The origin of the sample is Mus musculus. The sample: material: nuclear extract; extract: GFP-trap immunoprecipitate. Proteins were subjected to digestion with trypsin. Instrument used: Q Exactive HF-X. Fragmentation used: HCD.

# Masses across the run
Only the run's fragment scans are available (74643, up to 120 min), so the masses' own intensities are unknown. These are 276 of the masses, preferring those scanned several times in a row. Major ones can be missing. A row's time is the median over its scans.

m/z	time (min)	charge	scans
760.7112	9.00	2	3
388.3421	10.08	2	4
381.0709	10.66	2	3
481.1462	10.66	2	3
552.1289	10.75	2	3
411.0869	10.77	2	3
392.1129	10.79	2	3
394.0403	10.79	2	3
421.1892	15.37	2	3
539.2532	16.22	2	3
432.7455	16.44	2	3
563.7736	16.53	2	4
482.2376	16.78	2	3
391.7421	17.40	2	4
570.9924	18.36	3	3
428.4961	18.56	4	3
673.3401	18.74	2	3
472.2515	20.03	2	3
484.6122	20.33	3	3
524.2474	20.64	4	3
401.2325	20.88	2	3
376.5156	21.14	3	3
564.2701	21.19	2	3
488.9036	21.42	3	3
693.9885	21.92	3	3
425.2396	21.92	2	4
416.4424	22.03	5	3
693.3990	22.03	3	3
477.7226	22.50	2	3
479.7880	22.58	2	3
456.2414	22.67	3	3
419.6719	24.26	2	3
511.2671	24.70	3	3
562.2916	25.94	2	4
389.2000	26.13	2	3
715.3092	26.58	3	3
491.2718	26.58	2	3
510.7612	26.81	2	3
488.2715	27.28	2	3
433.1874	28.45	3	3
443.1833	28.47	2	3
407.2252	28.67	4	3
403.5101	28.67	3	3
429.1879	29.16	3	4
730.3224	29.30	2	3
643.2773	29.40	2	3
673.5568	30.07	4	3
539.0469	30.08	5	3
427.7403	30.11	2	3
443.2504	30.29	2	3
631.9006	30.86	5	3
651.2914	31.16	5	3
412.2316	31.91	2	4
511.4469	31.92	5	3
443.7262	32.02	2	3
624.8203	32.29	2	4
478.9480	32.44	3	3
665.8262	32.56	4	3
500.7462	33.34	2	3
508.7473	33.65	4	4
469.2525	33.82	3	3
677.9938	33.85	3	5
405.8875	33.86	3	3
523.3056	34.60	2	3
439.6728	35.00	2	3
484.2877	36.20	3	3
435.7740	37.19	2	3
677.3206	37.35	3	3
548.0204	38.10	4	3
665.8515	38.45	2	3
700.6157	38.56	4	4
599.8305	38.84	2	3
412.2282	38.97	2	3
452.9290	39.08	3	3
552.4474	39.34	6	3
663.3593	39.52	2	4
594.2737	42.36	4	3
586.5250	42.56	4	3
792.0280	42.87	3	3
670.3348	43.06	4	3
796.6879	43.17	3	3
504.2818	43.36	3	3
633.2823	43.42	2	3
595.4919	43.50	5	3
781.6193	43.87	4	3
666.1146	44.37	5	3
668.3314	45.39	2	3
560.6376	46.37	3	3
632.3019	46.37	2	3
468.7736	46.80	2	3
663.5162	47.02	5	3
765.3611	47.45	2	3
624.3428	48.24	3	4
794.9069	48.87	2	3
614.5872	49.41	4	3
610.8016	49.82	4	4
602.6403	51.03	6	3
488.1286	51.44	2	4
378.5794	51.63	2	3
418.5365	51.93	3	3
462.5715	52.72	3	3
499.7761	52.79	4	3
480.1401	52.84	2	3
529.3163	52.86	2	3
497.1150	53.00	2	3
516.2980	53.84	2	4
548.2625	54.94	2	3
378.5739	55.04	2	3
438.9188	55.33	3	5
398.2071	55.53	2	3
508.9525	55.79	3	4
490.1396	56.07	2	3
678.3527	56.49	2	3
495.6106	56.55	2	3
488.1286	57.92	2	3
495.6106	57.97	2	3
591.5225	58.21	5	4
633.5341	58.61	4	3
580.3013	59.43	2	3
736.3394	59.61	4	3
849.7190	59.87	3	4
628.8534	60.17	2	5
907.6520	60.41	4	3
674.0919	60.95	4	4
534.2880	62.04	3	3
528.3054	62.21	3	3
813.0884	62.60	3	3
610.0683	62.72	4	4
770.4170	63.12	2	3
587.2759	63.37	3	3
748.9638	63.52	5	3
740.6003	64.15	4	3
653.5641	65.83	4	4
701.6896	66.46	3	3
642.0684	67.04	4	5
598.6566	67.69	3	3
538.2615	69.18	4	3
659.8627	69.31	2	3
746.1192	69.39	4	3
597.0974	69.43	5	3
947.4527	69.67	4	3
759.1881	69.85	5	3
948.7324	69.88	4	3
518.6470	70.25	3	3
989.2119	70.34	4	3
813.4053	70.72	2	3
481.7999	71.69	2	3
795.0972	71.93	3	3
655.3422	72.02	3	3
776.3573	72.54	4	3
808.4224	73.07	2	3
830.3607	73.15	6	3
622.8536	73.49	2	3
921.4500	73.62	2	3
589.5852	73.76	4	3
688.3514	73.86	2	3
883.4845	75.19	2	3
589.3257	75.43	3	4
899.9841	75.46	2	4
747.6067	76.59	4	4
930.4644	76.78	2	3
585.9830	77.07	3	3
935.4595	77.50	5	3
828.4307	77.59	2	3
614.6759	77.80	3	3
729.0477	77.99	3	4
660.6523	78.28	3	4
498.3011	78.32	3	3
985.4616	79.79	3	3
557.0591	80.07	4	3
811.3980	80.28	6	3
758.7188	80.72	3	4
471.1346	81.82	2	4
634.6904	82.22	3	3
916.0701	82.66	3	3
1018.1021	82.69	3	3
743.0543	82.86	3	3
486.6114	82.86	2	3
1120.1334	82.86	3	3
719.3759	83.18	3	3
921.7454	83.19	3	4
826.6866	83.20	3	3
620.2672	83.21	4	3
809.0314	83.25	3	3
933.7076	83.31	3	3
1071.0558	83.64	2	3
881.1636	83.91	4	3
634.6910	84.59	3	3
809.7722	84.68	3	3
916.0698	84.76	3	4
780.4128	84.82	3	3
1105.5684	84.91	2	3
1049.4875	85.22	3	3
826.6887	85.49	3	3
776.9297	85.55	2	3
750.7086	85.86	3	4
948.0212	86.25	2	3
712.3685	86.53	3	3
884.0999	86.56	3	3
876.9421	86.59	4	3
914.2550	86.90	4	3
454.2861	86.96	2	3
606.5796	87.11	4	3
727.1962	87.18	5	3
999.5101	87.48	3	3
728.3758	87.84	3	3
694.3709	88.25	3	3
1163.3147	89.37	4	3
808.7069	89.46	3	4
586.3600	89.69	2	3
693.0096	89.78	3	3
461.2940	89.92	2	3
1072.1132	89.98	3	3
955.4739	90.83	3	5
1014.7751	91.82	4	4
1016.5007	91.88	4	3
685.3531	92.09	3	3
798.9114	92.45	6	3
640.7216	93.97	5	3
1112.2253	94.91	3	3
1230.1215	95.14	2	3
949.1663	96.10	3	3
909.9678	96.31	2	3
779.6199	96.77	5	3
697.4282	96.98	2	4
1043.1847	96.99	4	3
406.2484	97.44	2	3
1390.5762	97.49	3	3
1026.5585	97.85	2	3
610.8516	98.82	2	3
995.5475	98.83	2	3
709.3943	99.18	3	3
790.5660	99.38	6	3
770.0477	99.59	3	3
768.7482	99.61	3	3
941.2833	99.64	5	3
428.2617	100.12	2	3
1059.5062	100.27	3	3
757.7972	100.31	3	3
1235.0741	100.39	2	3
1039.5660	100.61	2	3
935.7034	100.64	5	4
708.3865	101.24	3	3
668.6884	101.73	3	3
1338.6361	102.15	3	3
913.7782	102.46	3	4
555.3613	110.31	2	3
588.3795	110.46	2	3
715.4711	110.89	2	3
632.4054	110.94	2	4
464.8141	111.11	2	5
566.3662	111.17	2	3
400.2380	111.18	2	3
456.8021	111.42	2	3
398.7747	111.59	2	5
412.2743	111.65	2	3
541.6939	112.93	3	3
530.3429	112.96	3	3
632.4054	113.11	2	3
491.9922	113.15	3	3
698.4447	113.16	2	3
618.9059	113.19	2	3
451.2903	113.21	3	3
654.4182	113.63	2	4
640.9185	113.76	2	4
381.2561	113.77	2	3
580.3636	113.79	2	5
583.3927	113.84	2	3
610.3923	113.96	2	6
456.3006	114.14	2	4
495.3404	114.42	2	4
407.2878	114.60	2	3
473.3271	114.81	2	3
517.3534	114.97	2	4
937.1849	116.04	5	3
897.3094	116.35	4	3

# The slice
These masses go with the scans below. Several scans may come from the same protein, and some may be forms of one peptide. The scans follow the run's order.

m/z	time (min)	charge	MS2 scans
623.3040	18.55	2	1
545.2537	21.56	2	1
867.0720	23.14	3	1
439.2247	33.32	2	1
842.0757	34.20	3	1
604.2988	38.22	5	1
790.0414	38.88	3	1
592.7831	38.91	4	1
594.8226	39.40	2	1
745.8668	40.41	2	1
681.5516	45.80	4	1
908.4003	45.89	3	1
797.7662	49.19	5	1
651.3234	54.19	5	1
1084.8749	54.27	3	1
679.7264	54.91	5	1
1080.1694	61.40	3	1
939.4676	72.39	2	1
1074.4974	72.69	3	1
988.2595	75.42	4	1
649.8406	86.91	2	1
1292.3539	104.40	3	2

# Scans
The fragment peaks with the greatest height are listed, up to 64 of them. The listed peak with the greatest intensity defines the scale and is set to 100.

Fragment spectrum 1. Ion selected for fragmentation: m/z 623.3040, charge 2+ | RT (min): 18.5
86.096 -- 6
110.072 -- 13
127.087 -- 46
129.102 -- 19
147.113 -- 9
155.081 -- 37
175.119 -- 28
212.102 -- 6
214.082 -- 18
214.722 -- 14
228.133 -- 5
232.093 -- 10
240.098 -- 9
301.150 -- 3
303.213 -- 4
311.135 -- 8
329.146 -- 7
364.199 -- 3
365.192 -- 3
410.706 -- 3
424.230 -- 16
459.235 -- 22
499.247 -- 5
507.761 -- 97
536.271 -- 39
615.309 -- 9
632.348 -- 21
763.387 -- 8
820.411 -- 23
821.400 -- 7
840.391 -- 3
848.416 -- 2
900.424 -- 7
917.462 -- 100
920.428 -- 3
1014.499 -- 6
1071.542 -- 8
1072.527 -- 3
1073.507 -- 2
Peptide: SSGPPGMSNQKR
Conf.: very high
From: Transcription factor 20 (Tcf20, Q9EPQ8)
Fragment ions: internal GP-CO (127.087) | internal GP (155.081) | y1 (175.119) | b3-H2O (214.082) | b3 (232.093) | a4 (301.150) | y2 (303.213) | b4-H2O (311.135) | b4 (329.146) | y7^2 (410.706) | y8^2 (459.235) | y9-NH3^2 (499.247) | y9^2 (507.761) | y10^2 (536.271) | y5 (632.348) | y6 (763.387) | y7 (820.411) | y8 (917.462) | y10 (1071.542)

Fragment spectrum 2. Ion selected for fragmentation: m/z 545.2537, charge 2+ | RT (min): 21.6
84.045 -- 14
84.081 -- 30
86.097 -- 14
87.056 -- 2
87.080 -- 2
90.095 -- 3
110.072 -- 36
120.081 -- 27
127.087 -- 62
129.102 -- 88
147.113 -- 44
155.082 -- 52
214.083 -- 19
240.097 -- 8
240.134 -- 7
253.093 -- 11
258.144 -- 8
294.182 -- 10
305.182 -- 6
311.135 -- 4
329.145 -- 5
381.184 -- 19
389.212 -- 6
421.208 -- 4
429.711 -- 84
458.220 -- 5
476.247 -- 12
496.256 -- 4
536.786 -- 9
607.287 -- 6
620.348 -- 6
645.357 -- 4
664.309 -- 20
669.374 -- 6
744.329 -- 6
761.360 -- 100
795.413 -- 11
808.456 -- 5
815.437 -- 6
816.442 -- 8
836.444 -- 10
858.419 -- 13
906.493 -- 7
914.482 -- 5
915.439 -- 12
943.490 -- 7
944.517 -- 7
Compared with scan 1, the neutral mass is about 156.10 Da lighter. Shared peaks include that scan's b4. Shifted by that mass: scan 1's y2 to 147.113 (y1 here), y5 to 476.247 (y4 here), y6 to 607.287 (y5 here), y7 to 664.309 (y6 here), y8 to 761.360 (y7 here).
Peptide: SSGPPGMSNQK
Conf.: very high
From: Transcription factor 20 (Tcf20, Q9EPQ8)
Fragment ions: imm(Q-NH3) (84.045) | imm(K-NH3) (84.081) | imm(N) (87.056) | internal GP-CO (127.087) | y1-H2O (129.102) | y1 (147.113) | internal GP (155.082) | b3-H2O (214.083) | y2-NH3 (258.144) | b4-H2O (311.135) | b4 (329.145) | y7^2 (381.184) | y3 (389.212) | y8^2 (429.711) | y9^2 (458.220) | y4 (476.247) | y5 (607.287) | y6 (664.309) | y7-NH3 (744.329) | y7 (761.360) | y8 (858.419) | y9 (915.439)

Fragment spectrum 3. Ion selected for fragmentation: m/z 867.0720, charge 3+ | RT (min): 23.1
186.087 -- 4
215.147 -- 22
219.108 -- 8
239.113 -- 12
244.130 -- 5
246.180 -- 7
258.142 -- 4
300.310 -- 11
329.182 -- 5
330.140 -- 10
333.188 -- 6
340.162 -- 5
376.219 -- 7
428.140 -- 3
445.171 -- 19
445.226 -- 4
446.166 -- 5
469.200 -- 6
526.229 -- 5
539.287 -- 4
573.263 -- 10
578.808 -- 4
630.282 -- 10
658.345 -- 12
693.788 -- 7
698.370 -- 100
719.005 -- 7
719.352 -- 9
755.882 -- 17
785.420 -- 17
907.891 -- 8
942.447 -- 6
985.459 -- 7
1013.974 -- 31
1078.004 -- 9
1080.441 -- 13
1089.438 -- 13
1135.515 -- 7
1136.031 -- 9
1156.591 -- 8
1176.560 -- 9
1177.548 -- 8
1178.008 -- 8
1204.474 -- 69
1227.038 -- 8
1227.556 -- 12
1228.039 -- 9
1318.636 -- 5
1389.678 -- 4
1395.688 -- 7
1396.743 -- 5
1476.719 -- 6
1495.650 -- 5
Peptide: SGGQDKGSQEDDPAASQRPPSNSGVK
Conf.: high
From: Transcription factor 20 (Tcf20, Q9EPQ8)
Fragment ions: internal GQ (186.087) | y5-NH3^2 (244.130) | y2 (246.180) | b4 (330.140) | b5-NH3 (428.140) | b5 (445.171) | b6 (573.263) | y11^2 (578.808) | b7 (630.282) | y14^2 (698.370) | y15^2 (755.882) | y8 (785.420) | b18^2 (907.891) | y19^2 (985.459) | y20^2 (1013.974) | y21^2 (1078.004) | b11 (1089.438) | y22^2 (1135.515) | y11 (1156.591) | b12 (1204.474) | b25^2 (1227.038)

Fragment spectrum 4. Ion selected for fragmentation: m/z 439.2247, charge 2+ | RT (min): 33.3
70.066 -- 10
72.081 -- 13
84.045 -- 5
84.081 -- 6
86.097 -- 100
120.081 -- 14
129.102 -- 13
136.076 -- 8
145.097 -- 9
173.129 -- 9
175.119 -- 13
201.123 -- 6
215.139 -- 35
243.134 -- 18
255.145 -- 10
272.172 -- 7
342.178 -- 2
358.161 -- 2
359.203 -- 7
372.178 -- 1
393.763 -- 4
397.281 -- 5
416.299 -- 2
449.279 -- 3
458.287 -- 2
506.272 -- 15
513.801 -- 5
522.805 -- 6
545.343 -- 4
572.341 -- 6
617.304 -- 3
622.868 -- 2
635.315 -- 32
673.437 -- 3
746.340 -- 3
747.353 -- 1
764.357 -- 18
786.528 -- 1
Peptide: IEEFSPR
Conf.: very high
From: Transcription factor 20 (Tcf20, Q9EPQ8) (or a close relative)
Fragment ions: imm(P) (70.066) | imm(E-H2O) (84.045) | imm(L/I) (86.097) | imm(F) (120.081) | y1 (175.119) | a2 (215.139) | b2 (243.134) | y2-NH3 (255.145) | y2 (272.172) | y3-NH3 (342.178) | y3 (359.203) | b3 (372.178) | y4 (506.272) | y5-H2O (617.304) | y5 (635.315) | y6-H2O (746.340) | y6 (764.357)

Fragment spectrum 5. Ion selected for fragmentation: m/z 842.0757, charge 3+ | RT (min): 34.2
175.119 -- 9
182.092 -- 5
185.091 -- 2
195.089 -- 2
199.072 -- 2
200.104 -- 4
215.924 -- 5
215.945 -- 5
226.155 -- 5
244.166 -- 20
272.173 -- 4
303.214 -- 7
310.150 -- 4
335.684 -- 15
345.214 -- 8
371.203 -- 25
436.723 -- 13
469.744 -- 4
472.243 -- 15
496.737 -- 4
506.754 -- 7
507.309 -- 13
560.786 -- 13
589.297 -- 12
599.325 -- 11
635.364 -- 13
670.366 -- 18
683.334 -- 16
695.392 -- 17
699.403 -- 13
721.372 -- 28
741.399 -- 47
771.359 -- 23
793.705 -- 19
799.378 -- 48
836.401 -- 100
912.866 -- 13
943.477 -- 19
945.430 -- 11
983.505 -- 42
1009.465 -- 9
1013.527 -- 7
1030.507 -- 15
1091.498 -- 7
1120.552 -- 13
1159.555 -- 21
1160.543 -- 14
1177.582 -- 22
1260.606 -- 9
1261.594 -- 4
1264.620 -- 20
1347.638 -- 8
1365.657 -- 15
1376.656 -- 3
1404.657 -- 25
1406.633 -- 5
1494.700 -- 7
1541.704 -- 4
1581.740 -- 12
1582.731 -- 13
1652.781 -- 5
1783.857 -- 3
Peptide: RGTAAAAAAMASETSGHQGYQGFRK
Conf.: very high
From: Transcription factor 20 (Tcf20, Q9EPQ8)
Fragment ions: internal GH (195.089) | y2 (303.214) | b8^2 (335.684) | b9^2 (371.203) | b10^2 (436.723) | b11^2 (472.243) | b12-H2O^2 (506.754) | y4 (507.309) | y9^2 (560.786) | y10^2 (589.297) | b7 (599.325) | y5 (635.364) | b8 (670.366) | y12^2 (683.334) | b9 (741.399) | b17^2 (771.359) | precursor-NH3^3 (836.401) | b11 (943.477) | b20^2 (945.430) | y8 (983.505) | b21^2 (1009.465) | b12 (1030.507) | y9 (1120.552) | b13 (1159.555) | y10-NH3 (1160.543) | y10 (1177.582) | b14 (1260.606) | y11 (1264.620) | b15 (1347.638) | y12 (1365.657) | a16 (1376.656) | b16 (1404.657) | y13 (1494.700) | b17 (1541.704) | y14 (1581.740) | y14 iso1 (1582.731) | y15 (1652.781)

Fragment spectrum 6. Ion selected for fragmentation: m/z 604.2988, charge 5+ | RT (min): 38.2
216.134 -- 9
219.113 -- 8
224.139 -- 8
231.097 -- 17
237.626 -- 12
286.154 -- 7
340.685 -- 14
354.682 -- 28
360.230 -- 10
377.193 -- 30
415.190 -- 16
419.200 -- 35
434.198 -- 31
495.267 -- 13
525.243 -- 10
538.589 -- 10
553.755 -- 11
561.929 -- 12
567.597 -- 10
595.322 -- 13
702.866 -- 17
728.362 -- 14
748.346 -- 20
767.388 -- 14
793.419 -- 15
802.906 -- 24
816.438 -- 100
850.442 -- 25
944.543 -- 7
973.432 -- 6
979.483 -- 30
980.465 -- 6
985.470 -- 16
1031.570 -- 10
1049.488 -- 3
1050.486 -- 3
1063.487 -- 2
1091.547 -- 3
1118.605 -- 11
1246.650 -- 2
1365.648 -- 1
Peptide: RYGPPHEPDGHGLAESAQSSKPSNVMLR
Conf.: very high
From: Transcription factor 20 (Tcf20, Q9EPQ8)
Fragment ions: internal SK (216.134) | b4^2 (237.626) | b5^2 (286.154) | b6^2 (354.682) | b3 (377.193) | b11^3 (415.190) | b7^2 (419.200) | b12^3 (434.198) | b9^2 (525.243) | b15^3 (538.589) | b10^2 (553.755) | b16^3 (567.597) | y13^2 (702.866) | y14^2 (767.388) | y15^2 (802.906) | y7 (816.438) | y16-H2O^2 (850.442) | y8 (944.543) | y9 (1031.570) | b9 (1049.488) | b9 iso1 (1050.486) | y10 (1118.605) | y11 (1246.650) | b26^2 (1365.648)

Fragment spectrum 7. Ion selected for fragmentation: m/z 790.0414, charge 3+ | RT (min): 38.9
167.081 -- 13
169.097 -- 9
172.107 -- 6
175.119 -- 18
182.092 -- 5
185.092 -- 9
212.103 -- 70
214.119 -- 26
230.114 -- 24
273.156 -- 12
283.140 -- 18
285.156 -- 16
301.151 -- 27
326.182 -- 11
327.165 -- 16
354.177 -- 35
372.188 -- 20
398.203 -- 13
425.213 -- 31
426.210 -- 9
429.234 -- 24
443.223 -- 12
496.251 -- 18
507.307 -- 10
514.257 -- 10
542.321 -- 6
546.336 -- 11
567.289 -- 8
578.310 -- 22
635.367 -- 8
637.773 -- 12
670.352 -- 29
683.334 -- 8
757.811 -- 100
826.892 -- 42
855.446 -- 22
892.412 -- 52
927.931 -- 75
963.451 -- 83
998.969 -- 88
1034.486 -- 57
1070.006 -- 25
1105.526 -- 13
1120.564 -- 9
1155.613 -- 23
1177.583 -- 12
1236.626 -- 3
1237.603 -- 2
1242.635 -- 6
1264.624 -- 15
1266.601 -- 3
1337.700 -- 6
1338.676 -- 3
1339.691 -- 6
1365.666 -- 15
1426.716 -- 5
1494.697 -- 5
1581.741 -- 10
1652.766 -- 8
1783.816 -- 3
Against scan 5, this peptide measures about 156.10 Da lighter. The peaks in common include scan 5's y9, y10, y11, y12, y12^2, y13, y14 and y15. Moved by the same mass: that scan's b7 to 443.223 (b6 here), b8 to 514.257 (b7 here).
Peptide: GTAAAAAAMASETSGHQGYQGFRK
Conf.: very high
From: Transcription factor 20 (Tcf20, Q9EPQ8)
Fragment ions: b3-H2O (212.103) | internal AAA (214.119) | b3 (230.114) | a4 (273.156) | b4-H2O (283.140) | internal AAAA (285.156) | b4 (301.151) | b5-H2O (354.177) | b5 (372.188) | b6-H2O (425.213) | b6 (443.223) | b7-H2O (496.251) | y4 (507.307) | b7 (514.257) | b8-H2O (567.289) | y5 (635.367) | y12^2 (683.334) | y15^2 (826.892) | y7 (855.446) | y16^2 (892.412) | y17^2 (927.931) | y18^2 (963.451) | y19^2 (998.969) | y20^2 (1034.486) | y21^2 (1070.006) | y22^2 (1105.526) | y9 (1120.564) | y10 (1177.583) | y11 (1264.624) | y12 (1365.666) | y13 (1494.697) | y14 (1581.741) | y15 (1652.766) | y16 (1783.816)

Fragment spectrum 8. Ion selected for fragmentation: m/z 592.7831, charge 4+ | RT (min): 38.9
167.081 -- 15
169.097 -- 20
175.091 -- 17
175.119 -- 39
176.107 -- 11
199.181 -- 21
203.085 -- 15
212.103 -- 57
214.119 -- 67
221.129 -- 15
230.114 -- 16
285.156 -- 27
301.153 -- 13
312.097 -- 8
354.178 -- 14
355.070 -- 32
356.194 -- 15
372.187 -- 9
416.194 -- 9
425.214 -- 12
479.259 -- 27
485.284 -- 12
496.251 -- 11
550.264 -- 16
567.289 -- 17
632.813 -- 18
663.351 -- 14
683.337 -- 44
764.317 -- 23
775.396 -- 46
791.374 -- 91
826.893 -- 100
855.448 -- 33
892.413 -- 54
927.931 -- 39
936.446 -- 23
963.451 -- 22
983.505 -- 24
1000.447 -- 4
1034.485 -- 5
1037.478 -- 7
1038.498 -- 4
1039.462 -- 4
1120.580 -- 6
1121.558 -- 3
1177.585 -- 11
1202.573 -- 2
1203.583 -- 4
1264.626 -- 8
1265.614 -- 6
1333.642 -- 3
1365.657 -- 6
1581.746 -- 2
Same neutral mass as scan 7, at another charge and at about the same time. The peaks in common include that scan's y12, y12^2, y14, y15^2, y16^2, y17^2, y18^2 and y20^2.
Peptide: GTAAAAAAMASETSGHQGYQGFRK
Conf.: very high
From: Transcription factor 20 (Tcf20, Q9EPQ8)
Fragment ions: internal AM-CO (175.091) | internal AM (203.085) | b3-H2O (212.103) | internal AAA (214.119) | b3 (230.114) | internal AAAA (285.156) | b4 (301.153) | b5-H2O (354.178) | b5 (372.187) | b6-H2O (425.214) | b7-H2O (496.251) | b8-H2O (567.289) | y11^2 (632.813) | y12^2 (683.337) | y14^2 (791.374) | y15^2 (826.893) | y7 (855.448) | y16^2 (892.413) | y17^2 (927.931) | y18^2 (963.451) | y8 (983.505) | y20^2 (1034.485) | y10 (1177.585) | y11 (1264.626) | y12 (1365.657) | y14 (1581.746)

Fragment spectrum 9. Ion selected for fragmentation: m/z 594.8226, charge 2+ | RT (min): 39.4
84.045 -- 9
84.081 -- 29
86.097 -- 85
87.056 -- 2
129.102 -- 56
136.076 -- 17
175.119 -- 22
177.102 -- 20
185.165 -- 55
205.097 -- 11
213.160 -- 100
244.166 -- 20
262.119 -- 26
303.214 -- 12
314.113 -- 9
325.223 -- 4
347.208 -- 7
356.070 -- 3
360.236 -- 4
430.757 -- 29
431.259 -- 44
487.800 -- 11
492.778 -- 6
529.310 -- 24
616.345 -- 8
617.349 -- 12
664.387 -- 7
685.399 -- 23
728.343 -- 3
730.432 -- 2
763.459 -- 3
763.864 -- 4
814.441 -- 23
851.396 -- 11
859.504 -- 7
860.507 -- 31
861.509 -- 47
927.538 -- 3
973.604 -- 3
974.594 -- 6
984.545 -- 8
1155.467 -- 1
Peptide: GFGLEGVPEKR
Conf.: very high
From: Transcription factor 20 (Tcf20, Q9EPQ8)
Fragment ions: imm(E-H2O) (84.045) | imm(K-NH3) (84.081) | imm(L/I) (86.097) | y1 (175.119) | a2 (177.102) | b2 (205.097) | b3 (262.119) | y2 (303.214) | y9^2 (492.778) | y4 (529.310) | y6 (685.399) | y7 (814.441) | y9 (984.545)

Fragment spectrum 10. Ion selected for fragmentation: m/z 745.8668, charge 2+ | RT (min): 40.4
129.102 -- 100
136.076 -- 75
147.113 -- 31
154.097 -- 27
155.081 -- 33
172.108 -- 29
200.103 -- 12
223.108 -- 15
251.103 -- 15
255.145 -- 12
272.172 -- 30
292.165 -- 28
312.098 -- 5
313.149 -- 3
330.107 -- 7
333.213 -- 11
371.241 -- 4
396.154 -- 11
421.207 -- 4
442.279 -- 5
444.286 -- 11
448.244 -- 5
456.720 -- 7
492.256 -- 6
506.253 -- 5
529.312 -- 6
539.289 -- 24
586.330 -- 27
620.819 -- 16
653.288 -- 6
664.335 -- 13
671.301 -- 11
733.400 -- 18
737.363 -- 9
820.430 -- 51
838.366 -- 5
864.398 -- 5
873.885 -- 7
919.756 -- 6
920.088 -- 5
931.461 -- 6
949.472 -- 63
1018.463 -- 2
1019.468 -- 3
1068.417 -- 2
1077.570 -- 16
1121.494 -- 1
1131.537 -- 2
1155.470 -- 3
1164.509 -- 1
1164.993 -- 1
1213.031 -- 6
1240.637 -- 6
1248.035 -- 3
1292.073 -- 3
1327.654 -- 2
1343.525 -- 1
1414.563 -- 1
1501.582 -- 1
Peptide: YSYKESFGSAVPR
Conf.: very high
From: Transcription factor 20 (Tcf20, Q9EPQ8)
Fragment ions: imm(Y) (136.076) | a2 (223.108) | b2 (251.103) | y2-NH3 (255.145) | y2 (272.172) | internal YK (292.165) | y3 (371.241) | b3-H2O (396.154) | internal YKE (421.207) | y4 (442.279) | y5 (529.312) | y10^2 (539.289) | y6 (586.330) | y11^2 (620.819) | b5-H2O (653.288) | y12^2 (664.335) | b5 (671.301) | y7 (733.400) | y8 (820.430) | y9-H2O (931.461) | y9 (949.472) | y10 (1077.570) | y11 (1240.637) | y12 (1327.654)

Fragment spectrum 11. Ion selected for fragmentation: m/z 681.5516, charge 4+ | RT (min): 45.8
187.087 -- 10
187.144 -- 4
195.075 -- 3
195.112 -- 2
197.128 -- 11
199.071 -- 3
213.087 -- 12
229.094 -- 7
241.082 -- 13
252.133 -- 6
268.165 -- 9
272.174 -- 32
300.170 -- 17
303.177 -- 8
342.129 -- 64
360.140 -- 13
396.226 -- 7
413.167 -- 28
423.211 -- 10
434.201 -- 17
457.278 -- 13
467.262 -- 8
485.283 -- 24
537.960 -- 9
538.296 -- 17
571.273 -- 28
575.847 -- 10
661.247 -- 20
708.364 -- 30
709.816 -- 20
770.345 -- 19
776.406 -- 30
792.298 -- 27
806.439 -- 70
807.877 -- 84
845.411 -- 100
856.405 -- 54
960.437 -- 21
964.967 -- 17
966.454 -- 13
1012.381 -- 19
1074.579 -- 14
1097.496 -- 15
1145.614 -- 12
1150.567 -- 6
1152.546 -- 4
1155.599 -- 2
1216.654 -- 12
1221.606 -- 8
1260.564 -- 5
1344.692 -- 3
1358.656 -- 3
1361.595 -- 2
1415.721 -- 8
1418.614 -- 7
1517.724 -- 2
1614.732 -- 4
Peptide: NDKDGMMYGPPVGTYHDPSTQEAGR
Conf.: high
From: Transcription factor 20 (Tcf20, Q9EPQ8)
Fragment ions: internal PP (195.112) | internal PV (197.128) | internal DP (213.087) | internal GPP (252.133) | y3 (303.177) | y8^2 (423.211) | y16^3 (571.273) | y13^2 (709.816) | b7 (792.298) | y15^2 (807.877) | y8 (845.411) | y16^2 (856.405) | y9 (960.437) | y18^2 (966.454) | b9 (1012.381) | y10 (1097.496) | y11 (1260.564) | y12 (1361.595) | y13 (1418.614) | y14 (1517.724) | y15 (1614.732)

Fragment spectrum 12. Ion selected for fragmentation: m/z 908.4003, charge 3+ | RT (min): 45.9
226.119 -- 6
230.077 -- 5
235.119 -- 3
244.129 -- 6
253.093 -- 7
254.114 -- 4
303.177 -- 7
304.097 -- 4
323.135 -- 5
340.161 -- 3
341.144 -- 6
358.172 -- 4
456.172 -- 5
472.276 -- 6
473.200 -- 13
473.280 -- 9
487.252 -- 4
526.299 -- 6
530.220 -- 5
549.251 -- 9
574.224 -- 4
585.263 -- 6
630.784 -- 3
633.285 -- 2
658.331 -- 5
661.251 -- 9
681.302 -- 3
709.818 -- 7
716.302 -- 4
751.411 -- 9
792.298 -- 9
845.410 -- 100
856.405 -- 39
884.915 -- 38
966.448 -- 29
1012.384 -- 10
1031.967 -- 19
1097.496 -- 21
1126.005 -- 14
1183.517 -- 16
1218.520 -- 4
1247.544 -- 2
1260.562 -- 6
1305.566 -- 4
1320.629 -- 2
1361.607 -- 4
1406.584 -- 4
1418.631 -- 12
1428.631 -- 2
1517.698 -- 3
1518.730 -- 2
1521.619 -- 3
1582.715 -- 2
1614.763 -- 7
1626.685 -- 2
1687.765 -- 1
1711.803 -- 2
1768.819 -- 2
Same neutral mass as scan 11, in a different charge state and at about the same time. The peaks in common include scan 11's y11, y12, y13, y13^2, y14, y15, y16^2 and y18^2.
Peptide: NDKDGMMYGPPVGTYHDPSTQEAGR
Conf.: very high
From: Transcription factor 20 (Tcf20, Q9EPQ8)
Fragment ions: b2 (230.077) | internal DK (244.129) | internal HD (253.093) | y3 (303.177) | internal DGM (304.097) | b3-H2O (340.161) | b3-NH3 (341.144) | b3 (358.172) | b4-NH3 (456.172) | b4 (473.200) | b5 (530.220) | y10^2 (549.251) | y11^2 (630.784) | y12^2 (681.302) | y13^2 (709.818) | b7 (792.298) | y8 (845.410) | y16^2 (856.405) | y17^2 (884.915) | y18^2 (966.448) | b9 (1012.384) | y19^2 (1031.967) | y10 (1097.496) | y21^2 (1126.005) | y22^2 (1183.517) | y11 (1260.562) | b12 (1305.566) | y12 (1361.607) | y13 (1418.631) | y14 (1517.698) | y15 (1614.763) | b15 (1626.685) | y16 (1711.803) | y17 (1768.819)

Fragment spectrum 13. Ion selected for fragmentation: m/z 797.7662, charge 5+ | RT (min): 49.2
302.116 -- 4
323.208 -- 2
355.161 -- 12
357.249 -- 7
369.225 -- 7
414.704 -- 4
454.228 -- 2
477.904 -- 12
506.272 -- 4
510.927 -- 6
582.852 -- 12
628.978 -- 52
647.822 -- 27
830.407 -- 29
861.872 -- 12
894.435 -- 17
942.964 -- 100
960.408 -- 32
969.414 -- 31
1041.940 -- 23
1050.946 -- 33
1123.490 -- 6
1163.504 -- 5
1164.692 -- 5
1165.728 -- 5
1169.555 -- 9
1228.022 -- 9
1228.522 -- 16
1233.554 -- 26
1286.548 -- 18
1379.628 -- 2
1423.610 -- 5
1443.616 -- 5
Peptide: (+42.01)-MQSFREQSSYHGNQQSYPQEVHSSSRIEEFSPR
Conf.: high
From: Transcription factor 20 (Tcf20, Q9EPQ8)
Fragment ions: b2 (302.116) | internal PQE (355.161) | internal PQEV (454.228) | y12^3 (477.904) | y4 (506.272) | y13^3 (510.927) | y16^3 (628.978) | y11^2 (647.822) | y14^2 (830.407) | b14^2 (861.872) | y15^2 (894.435) | y16^2 (942.964) | b16-H2O^2 (960.408) | b16^2 (969.414) | b17-H2O^2 (1041.940) | b17^2 (1050.946) | b9 (1123.490) | b19^2 (1163.504) | b20^2 (1228.022) | b20^2 iso1 (1228.522) | b10 (1286.548) | b11 (1423.610)

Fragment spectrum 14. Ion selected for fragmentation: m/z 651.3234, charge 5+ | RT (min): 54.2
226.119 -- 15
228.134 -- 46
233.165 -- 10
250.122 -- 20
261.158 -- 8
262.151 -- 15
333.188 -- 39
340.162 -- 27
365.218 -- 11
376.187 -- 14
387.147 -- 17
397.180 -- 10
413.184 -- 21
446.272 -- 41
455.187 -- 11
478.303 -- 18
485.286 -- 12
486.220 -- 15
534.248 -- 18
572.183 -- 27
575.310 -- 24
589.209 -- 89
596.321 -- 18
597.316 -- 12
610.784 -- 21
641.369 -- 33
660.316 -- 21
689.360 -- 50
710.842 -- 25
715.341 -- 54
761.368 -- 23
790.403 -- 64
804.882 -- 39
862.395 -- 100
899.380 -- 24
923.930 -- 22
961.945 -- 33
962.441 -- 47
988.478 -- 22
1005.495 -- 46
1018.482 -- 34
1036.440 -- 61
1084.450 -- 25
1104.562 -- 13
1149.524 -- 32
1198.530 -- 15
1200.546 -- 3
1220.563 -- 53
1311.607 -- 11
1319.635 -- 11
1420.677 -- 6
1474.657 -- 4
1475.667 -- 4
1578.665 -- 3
Peptide: SAQEHQGMASGLEGTARPNILVSQTNELASR
Conf.: high
From: Transcription factor 20 (Tcf20, Q9EPQ8)
Fragment ions: y2 (262.151) | y3 (333.188) | y4 (446.272) | y5 (575.310) | y6 (689.360) | y7 (790.403) | b19^2 (961.945) | b19^2 iso1 (962.441) | y9-NH3 (988.478) | y9 (1005.495) | b20^2 (1018.482) | b11 (1084.450) | y10 (1104.562)
Likely co-fragmented peptide: NLDSTTVAIHDEEIYCK (3+, m/z 650.97): b2 (228.134) | y2 (250.122) | y3 (413.184) | y7 (899.380) | y8 (1036.440) | y9 (1149.524) | y10 (1220.563) | y11 (1319.635) | y12 (1420.677)

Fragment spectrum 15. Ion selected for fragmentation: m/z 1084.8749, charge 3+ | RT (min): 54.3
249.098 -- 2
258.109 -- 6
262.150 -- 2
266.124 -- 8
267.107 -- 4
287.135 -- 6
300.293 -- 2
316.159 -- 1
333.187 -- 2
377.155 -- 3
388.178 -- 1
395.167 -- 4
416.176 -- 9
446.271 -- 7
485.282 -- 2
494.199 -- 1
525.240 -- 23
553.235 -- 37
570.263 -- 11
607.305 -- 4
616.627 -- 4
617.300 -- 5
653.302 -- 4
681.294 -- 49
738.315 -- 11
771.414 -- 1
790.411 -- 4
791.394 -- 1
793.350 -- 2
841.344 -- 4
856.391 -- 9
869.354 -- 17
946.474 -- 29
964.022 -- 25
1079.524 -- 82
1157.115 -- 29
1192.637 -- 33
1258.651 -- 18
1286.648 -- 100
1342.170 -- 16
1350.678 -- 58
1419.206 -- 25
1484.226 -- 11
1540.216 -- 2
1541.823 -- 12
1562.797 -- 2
The same neutral mass as scan 14, in a different charge state and at about the same time. The peaks in common include that scan's y2, y3, y4 and y7.
Peptide: SAQEHQGMASGLEGTARPNILVSQTNELASR
Conf.: high
From: Transcription factor 20 (Tcf20, Q9EPQ8)
Fragment ions: internal EH-H2O (249.098) | internal QE (258.109) | y2 (262.150) | internal HQ (266.124) | internal EH (267.107) | b3 (287.135) | y3-NH3 (316.159) | y3 (333.187) | internal QEH-H2O (377.155) | internal QEH (395.167) | b4 (416.176) | y4 (446.271) | a5 (525.240) | b5 (553.235) | a6 (653.302) | b6 (681.294) | b7 (738.315) | y14^2 (771.414) | y7 (790.411) | b17^2 (856.391) | b8 (869.354) | y18^2 (964.022) | y22^2 (1157.115) | y23^2 (1192.637) | y25^2 (1286.648) | y26-NH3^2 (1342.170) | y26^2 (1350.678) | y27^2 (1419.206) | y14 (1541.823)

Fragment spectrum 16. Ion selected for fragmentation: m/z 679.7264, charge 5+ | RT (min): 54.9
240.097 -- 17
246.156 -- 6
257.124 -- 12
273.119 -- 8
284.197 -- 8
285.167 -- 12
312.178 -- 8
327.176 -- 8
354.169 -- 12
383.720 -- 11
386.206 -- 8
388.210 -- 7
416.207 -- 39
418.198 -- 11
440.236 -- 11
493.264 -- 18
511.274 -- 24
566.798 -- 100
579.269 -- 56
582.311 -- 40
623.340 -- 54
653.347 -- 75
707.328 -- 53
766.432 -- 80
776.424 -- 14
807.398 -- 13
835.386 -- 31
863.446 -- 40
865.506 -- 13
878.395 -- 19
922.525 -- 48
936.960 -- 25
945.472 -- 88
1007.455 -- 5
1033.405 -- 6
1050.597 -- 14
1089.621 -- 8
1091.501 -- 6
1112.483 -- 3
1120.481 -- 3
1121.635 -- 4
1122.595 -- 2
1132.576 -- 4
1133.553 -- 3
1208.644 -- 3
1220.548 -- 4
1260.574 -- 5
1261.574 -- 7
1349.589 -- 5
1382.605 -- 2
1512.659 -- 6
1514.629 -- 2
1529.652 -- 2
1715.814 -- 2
Peptide: RQMYQQQQEEYKDWASSSAQGVIAAAQHR
Conf.: very high
From: Transcription factor 20 (Tcf20, Q9EPQ8)
Fragment ions: internal QQ (257.124) | internal VIA (284.197) | b2 (285.167) | y2 (312.178) | y6^2 (327.176) | b5^2 (354.169) | y7^2 (383.720) | a3 (388.210) | b3 (416.207) | b6^2 (418.198) | y3 (440.236) | y4-H2O (493.264) | y4 (511.274) | b4 (579.269) | y5 (582.311) | y6 (653.347) | b5 (707.328) | y7 (766.432) | a6 (807.398) | b6 (835.386) | y8 (865.506) | b13^2 (878.395) | y9 (922.525) | b8 (1091.501) | y12 (1208.644) | b9 (1220.548) | b10 (1349.589) | b11 (1512.659)

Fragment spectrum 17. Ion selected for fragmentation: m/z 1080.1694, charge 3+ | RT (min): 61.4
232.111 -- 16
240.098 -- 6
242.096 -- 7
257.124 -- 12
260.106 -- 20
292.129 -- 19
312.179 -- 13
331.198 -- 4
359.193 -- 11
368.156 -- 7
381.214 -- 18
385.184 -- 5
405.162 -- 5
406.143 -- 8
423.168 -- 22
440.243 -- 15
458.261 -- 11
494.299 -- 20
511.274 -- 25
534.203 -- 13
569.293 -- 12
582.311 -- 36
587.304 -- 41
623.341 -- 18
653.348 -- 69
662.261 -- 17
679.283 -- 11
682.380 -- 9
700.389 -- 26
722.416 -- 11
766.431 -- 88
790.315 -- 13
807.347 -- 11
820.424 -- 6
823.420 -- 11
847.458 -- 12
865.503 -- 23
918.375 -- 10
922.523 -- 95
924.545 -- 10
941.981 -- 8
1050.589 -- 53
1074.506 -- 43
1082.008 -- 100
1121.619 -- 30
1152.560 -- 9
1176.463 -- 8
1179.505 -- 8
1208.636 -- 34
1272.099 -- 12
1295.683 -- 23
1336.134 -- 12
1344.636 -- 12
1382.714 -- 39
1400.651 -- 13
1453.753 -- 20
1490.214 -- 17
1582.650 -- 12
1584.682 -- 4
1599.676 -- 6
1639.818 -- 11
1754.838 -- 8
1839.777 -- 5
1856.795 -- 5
Relative to scan 16, this peptide measures about 156.11 Da lighter. Shared peaks include that scan's y2, y3, y4, y5, y6, y7, y8 and y9. Moved by the same mass: that scan's b4 to 423.168 (b3 here), b6 to 679.283 (b5 here).
Peptide: QMYQQQQEEYKDWASSSAQGVIAAAQHR
Conf.: very high
From: Transcription factor 20 (Tcf20, Q9EPQ8)
Fragment ions: a2 (232.111) | b2-H2O (242.096) | internal QQ (257.124) | b2 (260.106) | internal YQ (292.129) | y2 (312.179) | internal QQQ (385.184) | b3-H2O (405.162) | b3-NH3 (406.143) | b3 (423.168) | y3 (440.243) | y4 (511.274) | b4-NH3 (534.203) | y5 (582.311) | y6 (653.348) | b5-NH3 (662.261) | b5 (679.283) | y7 (766.431) | b6-NH3 (790.315) | b6 (807.347) | y16^2 (820.424) | y8 (865.503) | b7-NH3 (918.375) | y9 (922.523) | y18^2 (941.981) | y10 (1050.589) | precursor-NH3^3 (1074.506) | y11 (1121.619) | y21^2 (1152.560) | b9-NH3 (1176.463) | y23-NH3^2 (1272.099) | y13 (1295.683) | y24-NH3^2 (1336.134) | y24^2 (1344.636) | y14 (1382.714) | y15 (1453.753) | y26^2 (1490.214) | b12-NH3 (1582.650) | b12 (1599.676) | y16 (1639.818) | b14-NH3 (1839.777) | b14 (1856.795)

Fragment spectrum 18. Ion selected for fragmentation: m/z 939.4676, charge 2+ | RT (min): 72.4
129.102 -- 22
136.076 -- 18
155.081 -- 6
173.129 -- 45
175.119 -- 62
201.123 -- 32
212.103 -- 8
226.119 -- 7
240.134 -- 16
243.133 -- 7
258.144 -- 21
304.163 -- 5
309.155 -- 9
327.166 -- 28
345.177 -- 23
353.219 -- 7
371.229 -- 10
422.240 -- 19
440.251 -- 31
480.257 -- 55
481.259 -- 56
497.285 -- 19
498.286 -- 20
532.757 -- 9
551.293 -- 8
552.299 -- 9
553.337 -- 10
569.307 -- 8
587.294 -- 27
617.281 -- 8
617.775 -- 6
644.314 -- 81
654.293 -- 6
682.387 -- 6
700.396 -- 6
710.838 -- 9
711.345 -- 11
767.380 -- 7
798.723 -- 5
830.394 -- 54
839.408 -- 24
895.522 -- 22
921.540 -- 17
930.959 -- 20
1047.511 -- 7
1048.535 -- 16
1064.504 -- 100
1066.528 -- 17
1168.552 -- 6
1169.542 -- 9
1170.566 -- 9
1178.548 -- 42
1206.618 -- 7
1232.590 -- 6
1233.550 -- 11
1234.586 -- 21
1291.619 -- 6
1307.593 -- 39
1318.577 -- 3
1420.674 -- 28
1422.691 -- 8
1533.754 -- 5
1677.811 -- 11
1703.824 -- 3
Peptide: SIGSLLENPHWGPWER
Conf.: very high
From: Transcription factor 20 (Tcf20, Q9EPQ8)
Fragment ions: internal GP (155.081) | a2 (173.129) | y1 (175.119) | b2 (201.123) | internal NP (212.103) | b3-H2O (240.134) | internal LE (243.133) | b3 (258.144) | y2 (304.163) | b4-H2O (327.166) | b4 (345.177) | internal IGSL (371.229) | b5-H2O (440.251) | y8^2 (532.757) | b6-H2O (553.337) | y4 (587.294) | y5 (644.314) | y10^2 (654.293) | y11^2 (710.838) | y11^2 iso1 (711.345) | y12^2 (767.380) | y6 (830.394) | y14^2 (839.408) | precursor-NH3^2 (930.959) | b10 (1048.535) | y8 (1064.504) | y9 (1178.548) | y10 (1307.593) | y11 (1420.674) | y12 (1533.754) | y14 (1677.811) | b15 (1703.824)

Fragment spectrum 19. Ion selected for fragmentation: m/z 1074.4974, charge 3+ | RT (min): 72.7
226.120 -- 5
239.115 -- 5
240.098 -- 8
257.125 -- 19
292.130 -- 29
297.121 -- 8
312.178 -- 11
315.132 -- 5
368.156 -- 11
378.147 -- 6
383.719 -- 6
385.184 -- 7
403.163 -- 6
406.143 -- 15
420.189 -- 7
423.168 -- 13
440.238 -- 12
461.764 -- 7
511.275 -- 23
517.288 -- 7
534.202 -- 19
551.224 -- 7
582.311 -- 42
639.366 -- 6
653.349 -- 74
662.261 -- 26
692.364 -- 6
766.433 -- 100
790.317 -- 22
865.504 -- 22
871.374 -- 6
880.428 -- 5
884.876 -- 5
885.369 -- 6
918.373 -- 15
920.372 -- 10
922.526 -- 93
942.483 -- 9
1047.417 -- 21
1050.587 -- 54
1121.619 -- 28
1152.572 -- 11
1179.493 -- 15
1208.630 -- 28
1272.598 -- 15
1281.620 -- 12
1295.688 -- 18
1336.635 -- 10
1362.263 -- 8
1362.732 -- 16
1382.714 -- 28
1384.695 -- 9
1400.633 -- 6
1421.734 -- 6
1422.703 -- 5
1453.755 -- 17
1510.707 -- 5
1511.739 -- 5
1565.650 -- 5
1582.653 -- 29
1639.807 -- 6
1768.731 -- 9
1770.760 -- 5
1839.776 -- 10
Compared with scan 17, the neutral mass is about 17.02 Da lighter. Recurring here: scan 17's y8, y9, y10, y11, y13, y14, y15 and y21^2. Shifted by that mass: scan 17's b3 to 406.143, b5 to 662.261, b6 to 790.317, b12 to 1582.653, b14 to 1839.776.
Peptide: (-17.03)-QMYQQQQEEYKDWASSSAQGVIAAAQHR
Conf.: very high
From: Transcription factor 20 (Tcf20, Q9EPQ8)
Fragment ions: internal QQ (257.125) | internal YQ (292.130) | y2 (312.178) | a3 (378.147) | y7^2 (383.719) | internal QQQ (385.184) | b3 (406.143) | internal YQQ (420.189) | internal MYQ (423.168) | y3 (440.238) | y9^2 (461.764) | y4 (511.275) | y10-NH3^2 (517.288) | b4 (534.202) | y5 (582.311) | y6 (653.349) | b5 (662.261) | y7 (766.433) | b6 (790.317) | y8 (865.504) | b13^2 (884.876) | b7 (918.373) | y9 (922.526) | b8 (1047.417) | y10 (1050.587) | y11 (1121.619) | y21^2 (1152.572) | y13 (1295.688) | y14 (1382.714) | y15 (1453.755) | b12 (1582.653) | b13 (1768.731) | b14 (1839.776)

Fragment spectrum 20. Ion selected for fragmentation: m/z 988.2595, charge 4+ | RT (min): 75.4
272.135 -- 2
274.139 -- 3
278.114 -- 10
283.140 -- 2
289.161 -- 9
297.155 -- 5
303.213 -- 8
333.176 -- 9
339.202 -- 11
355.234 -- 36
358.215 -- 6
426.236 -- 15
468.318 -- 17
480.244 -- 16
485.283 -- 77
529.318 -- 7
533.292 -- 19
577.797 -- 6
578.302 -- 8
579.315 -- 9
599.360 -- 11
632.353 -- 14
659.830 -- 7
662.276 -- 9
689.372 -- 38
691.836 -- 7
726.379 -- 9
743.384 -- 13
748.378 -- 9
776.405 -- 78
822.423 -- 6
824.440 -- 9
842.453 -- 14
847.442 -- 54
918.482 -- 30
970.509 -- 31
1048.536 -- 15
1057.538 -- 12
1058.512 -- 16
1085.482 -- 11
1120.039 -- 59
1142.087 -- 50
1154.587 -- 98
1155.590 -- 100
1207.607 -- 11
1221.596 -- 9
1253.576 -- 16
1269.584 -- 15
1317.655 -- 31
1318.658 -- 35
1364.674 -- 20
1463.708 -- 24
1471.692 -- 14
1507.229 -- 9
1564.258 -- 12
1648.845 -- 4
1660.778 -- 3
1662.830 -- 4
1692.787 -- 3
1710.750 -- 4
Peptide: ILQLMPQLSPTPSMMPSPNSHAAGFKGFGLEGVPEKR
Conf.: high
From: Transcription factor 20 (Tcf20, Q9EPQ8)
Fragment ions: y2 (303.213) | b3 (355.234) | b4 (468.318) | y4 (529.318) | b5 (599.360) | b25^2 (1317.655) | y26^2 (1364.674) | y28^2 (1463.708) | y29^2 (1507.229)

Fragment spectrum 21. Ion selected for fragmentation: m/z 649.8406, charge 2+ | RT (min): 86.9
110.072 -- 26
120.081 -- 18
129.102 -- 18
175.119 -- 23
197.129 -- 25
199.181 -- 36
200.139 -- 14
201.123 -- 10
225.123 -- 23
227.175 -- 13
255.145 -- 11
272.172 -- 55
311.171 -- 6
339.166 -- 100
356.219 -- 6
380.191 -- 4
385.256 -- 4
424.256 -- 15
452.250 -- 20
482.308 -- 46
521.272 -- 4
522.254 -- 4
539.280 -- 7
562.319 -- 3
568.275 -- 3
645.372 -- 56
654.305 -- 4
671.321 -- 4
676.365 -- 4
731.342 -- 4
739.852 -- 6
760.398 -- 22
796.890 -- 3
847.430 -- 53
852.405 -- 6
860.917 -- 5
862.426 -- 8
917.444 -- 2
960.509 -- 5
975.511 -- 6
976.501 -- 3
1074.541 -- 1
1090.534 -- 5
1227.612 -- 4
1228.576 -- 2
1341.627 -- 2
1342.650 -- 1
Peptide: (-17.03)-QINLSDYPIPR
Conf.: very high
From: Transcription factor 20 (Tcf20, Q9EPQ8)
Fragment ions: y1 (175.119) | a2 (197.129) | internal LS (201.123) | b2 (225.123) | y2-NH3 (255.145) | y2 (272.172) | a3 (311.171) | b3 (339.166) | y3 (385.256) | a4 (424.256) | b4 (452.250) | y4 (482.308) | b5-H2O (521.272) | b5-NH3 (522.254) | b5 (539.280) | y5 (645.372) | b6 (654.305) | y6 (760.398) | y7 (847.430) | y8 (960.509)

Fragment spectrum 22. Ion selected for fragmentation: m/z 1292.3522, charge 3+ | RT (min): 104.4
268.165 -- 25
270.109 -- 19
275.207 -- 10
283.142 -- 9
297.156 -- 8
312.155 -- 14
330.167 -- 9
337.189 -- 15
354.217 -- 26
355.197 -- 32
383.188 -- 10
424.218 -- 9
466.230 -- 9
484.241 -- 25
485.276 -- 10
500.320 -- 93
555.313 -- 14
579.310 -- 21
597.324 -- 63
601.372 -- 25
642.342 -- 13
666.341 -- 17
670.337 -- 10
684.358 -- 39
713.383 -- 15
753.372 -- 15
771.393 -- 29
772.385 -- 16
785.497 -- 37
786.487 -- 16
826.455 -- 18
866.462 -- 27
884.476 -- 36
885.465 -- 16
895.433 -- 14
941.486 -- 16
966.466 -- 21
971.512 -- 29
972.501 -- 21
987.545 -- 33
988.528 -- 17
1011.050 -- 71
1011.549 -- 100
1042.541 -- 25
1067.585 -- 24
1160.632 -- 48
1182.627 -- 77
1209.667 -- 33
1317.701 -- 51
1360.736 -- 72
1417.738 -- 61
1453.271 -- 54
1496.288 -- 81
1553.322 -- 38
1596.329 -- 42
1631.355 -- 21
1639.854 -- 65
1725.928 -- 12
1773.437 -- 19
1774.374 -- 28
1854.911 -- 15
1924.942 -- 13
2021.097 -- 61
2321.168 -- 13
Peptide: LTDPGLSSLSALSSQVANLPNTVQHMLLSDALTPQKK
Conf.: high
From: Transcription factor 20 (Tcf20, Q9EPQ8)
Fragment ions: internal PGL (268.165) | internal DPG (270.109) | y2 (275.207) | b3-H2O (312.155) | b3 (330.167) | internal PQK (354.217) | internal PGLS (355.197) | b5-H2O (466.230) | b5 (484.241) | y9-H2O^2 (485.276) | y4 (500.320) | internal PGLSSL (555.313) | b6-H2O (579.310) | b6 (597.324) | y5 (601.372) | b7-H2O (666.341) | b7 (684.358) | b8-H2O (753.372) | b8 (771.393) | y7 (785.497) | b9-H2O (866.462) | b9 (884.476) | b10 (971.512) | y9 (987.545) | y18^2 (1011.050) | y18^2 iso1 (1011.549) | b11 (1042.541) | y19^2 (1067.585) | y22^2 (1209.667) | y25^2 (1360.736) | y28^2 (1496.288) | y30^2 (1596.329) | y31-NH3^2 (1631.355) | y31^2 (1639.854) | y34^2 (1773.437) | y18 (2021.097)

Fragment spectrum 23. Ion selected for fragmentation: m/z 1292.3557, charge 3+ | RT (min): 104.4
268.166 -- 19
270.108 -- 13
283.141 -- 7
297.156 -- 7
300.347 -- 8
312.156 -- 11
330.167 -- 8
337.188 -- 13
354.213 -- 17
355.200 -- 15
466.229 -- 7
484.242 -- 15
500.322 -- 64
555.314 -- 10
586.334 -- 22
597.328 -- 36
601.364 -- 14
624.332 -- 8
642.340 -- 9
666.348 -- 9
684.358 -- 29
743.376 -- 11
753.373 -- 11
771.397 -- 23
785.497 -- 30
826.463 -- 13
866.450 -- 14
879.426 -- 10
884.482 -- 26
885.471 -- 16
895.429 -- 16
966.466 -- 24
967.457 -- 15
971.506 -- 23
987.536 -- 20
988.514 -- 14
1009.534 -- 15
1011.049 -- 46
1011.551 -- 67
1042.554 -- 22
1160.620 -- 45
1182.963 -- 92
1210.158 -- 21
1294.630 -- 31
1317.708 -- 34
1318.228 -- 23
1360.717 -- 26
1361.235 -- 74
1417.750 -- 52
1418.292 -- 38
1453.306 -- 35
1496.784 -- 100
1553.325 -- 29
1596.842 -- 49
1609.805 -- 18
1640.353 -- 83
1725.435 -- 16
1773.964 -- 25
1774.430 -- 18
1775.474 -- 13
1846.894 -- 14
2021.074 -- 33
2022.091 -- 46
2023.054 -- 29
Same precursor as scan 22 and at about the same time. Shared peaks include scan 22's b11, y4, y5, y7, y9, y18, y18^2 and y25^2.
Peptide: LTDPGLSSLSALSSQVANLPNTVQHMLLSDALTPQKK
Conf.: high
From: Transcription factor 20 (Tcf20, Q9EPQ8)
Fragment ions: internal PGL (268.166) | internal DPG (270.108) | b3-H2O (312.156) | b3 (330.167) | internal PQK (354.213) | internal PGLS (355.200) | b5-H2O (466.229) | b5 (484.242) | y4 (500.322) | internal PGLSSL (555.314) | b6 (597.328) | y5 (601.364) | b7-H2O (666.348) | b7 (684.358) | b8-H2O (753.373) | b8 (771.397) | y7 (785.497) | b9-H2O (866.450) | b9 (884.482) | b10 (971.506) | y9 (987.536) | y18^2 (1011.049) | y18^2 iso1 (1011.551) | b11 (1042.554) | y25^2 (1360.717) | y18 (2021.074) | y18 iso1 (2022.091)

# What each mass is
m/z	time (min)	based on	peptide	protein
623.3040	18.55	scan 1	SSGPPGMSNQKR	Tcf20
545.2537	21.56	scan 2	SSGPPGMSNQK	Tcf20
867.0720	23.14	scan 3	SGGQDKGSQEDDPAASQRPPSNSGVK	Tcf20
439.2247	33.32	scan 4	IEEFSPR	Tcf20 (or a close relative)
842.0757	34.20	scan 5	RGTAAAAAAMASETSGHQGYQGFRK	Tcf20
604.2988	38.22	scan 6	RYGPPHEPDGHGLAESAQSSKPSNVMLR	Tcf20
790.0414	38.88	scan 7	GTAAAAAAMASETSGHQGYQGFRK	Tcf20
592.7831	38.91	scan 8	GTAAAAAAMASETSGHQGYQGFRK	Tcf20
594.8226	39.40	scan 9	GFGLEGVPEKR	Tcf20
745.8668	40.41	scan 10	YSYKESFGSAVPR	Tcf20
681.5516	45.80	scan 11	NDKDGMMYGPPVGTYHDPSTQEAGR	Tcf20
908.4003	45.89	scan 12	NDKDGMMYGPPVGTYHDPSTQEAGR	Tcf20
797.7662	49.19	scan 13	(+42.01)-MQSFREQSSYHGNQQSYPQEVHSSSRIEEFSPR	Tcf20
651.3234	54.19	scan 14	SAQEHQGMASGLEGTARPNILVSQTNELASR	Tcf20
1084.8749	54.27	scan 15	SAQEHQGMASGLEGTARPNILVSQTNELASR	Tcf20
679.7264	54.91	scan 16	RQMYQQQQEEYKDWASSSAQGVIAAAQHR	Tcf20
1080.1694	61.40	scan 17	QMYQQQQEEYKDWASSSAQGVIAAAQHR	Tcf20
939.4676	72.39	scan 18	SIGSLLENPHWGPWER	Tcf20
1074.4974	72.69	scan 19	(-17.03)-QMYQQQQEEYKDWASSSAQGVIAAAQHR	Tcf20
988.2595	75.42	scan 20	ILQLMPQLSPTPSMMPSPNSHAAGFKGFGLEGVPEKR	Tcf20
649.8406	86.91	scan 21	(-17.03)-QINLSDYPIPR	Tcf20
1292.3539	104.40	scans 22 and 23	LTDPGLSSLSALSSQVANLPNTVQHMLLSDALTPQKK	Tcf20

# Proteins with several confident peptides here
- Scans 1, 2, 3, 4, 5, 6, 7, 8, 9, 10, 11, 12, 13, 14, 15, 16, 17, 18, 19, 20, 21, 22 and 23: 18 peptides of Transcription factor 20 (Tcf20, Q9EPQ8). These scans cover residues 1-33, 59-83, 439-512, 649-674, 736-748, 800-830, 836-851, 862-872, 1115-1143, 1166-1190 and 1228-1266 of its 1987 residues. 1 of the peptides could also come from a close relative.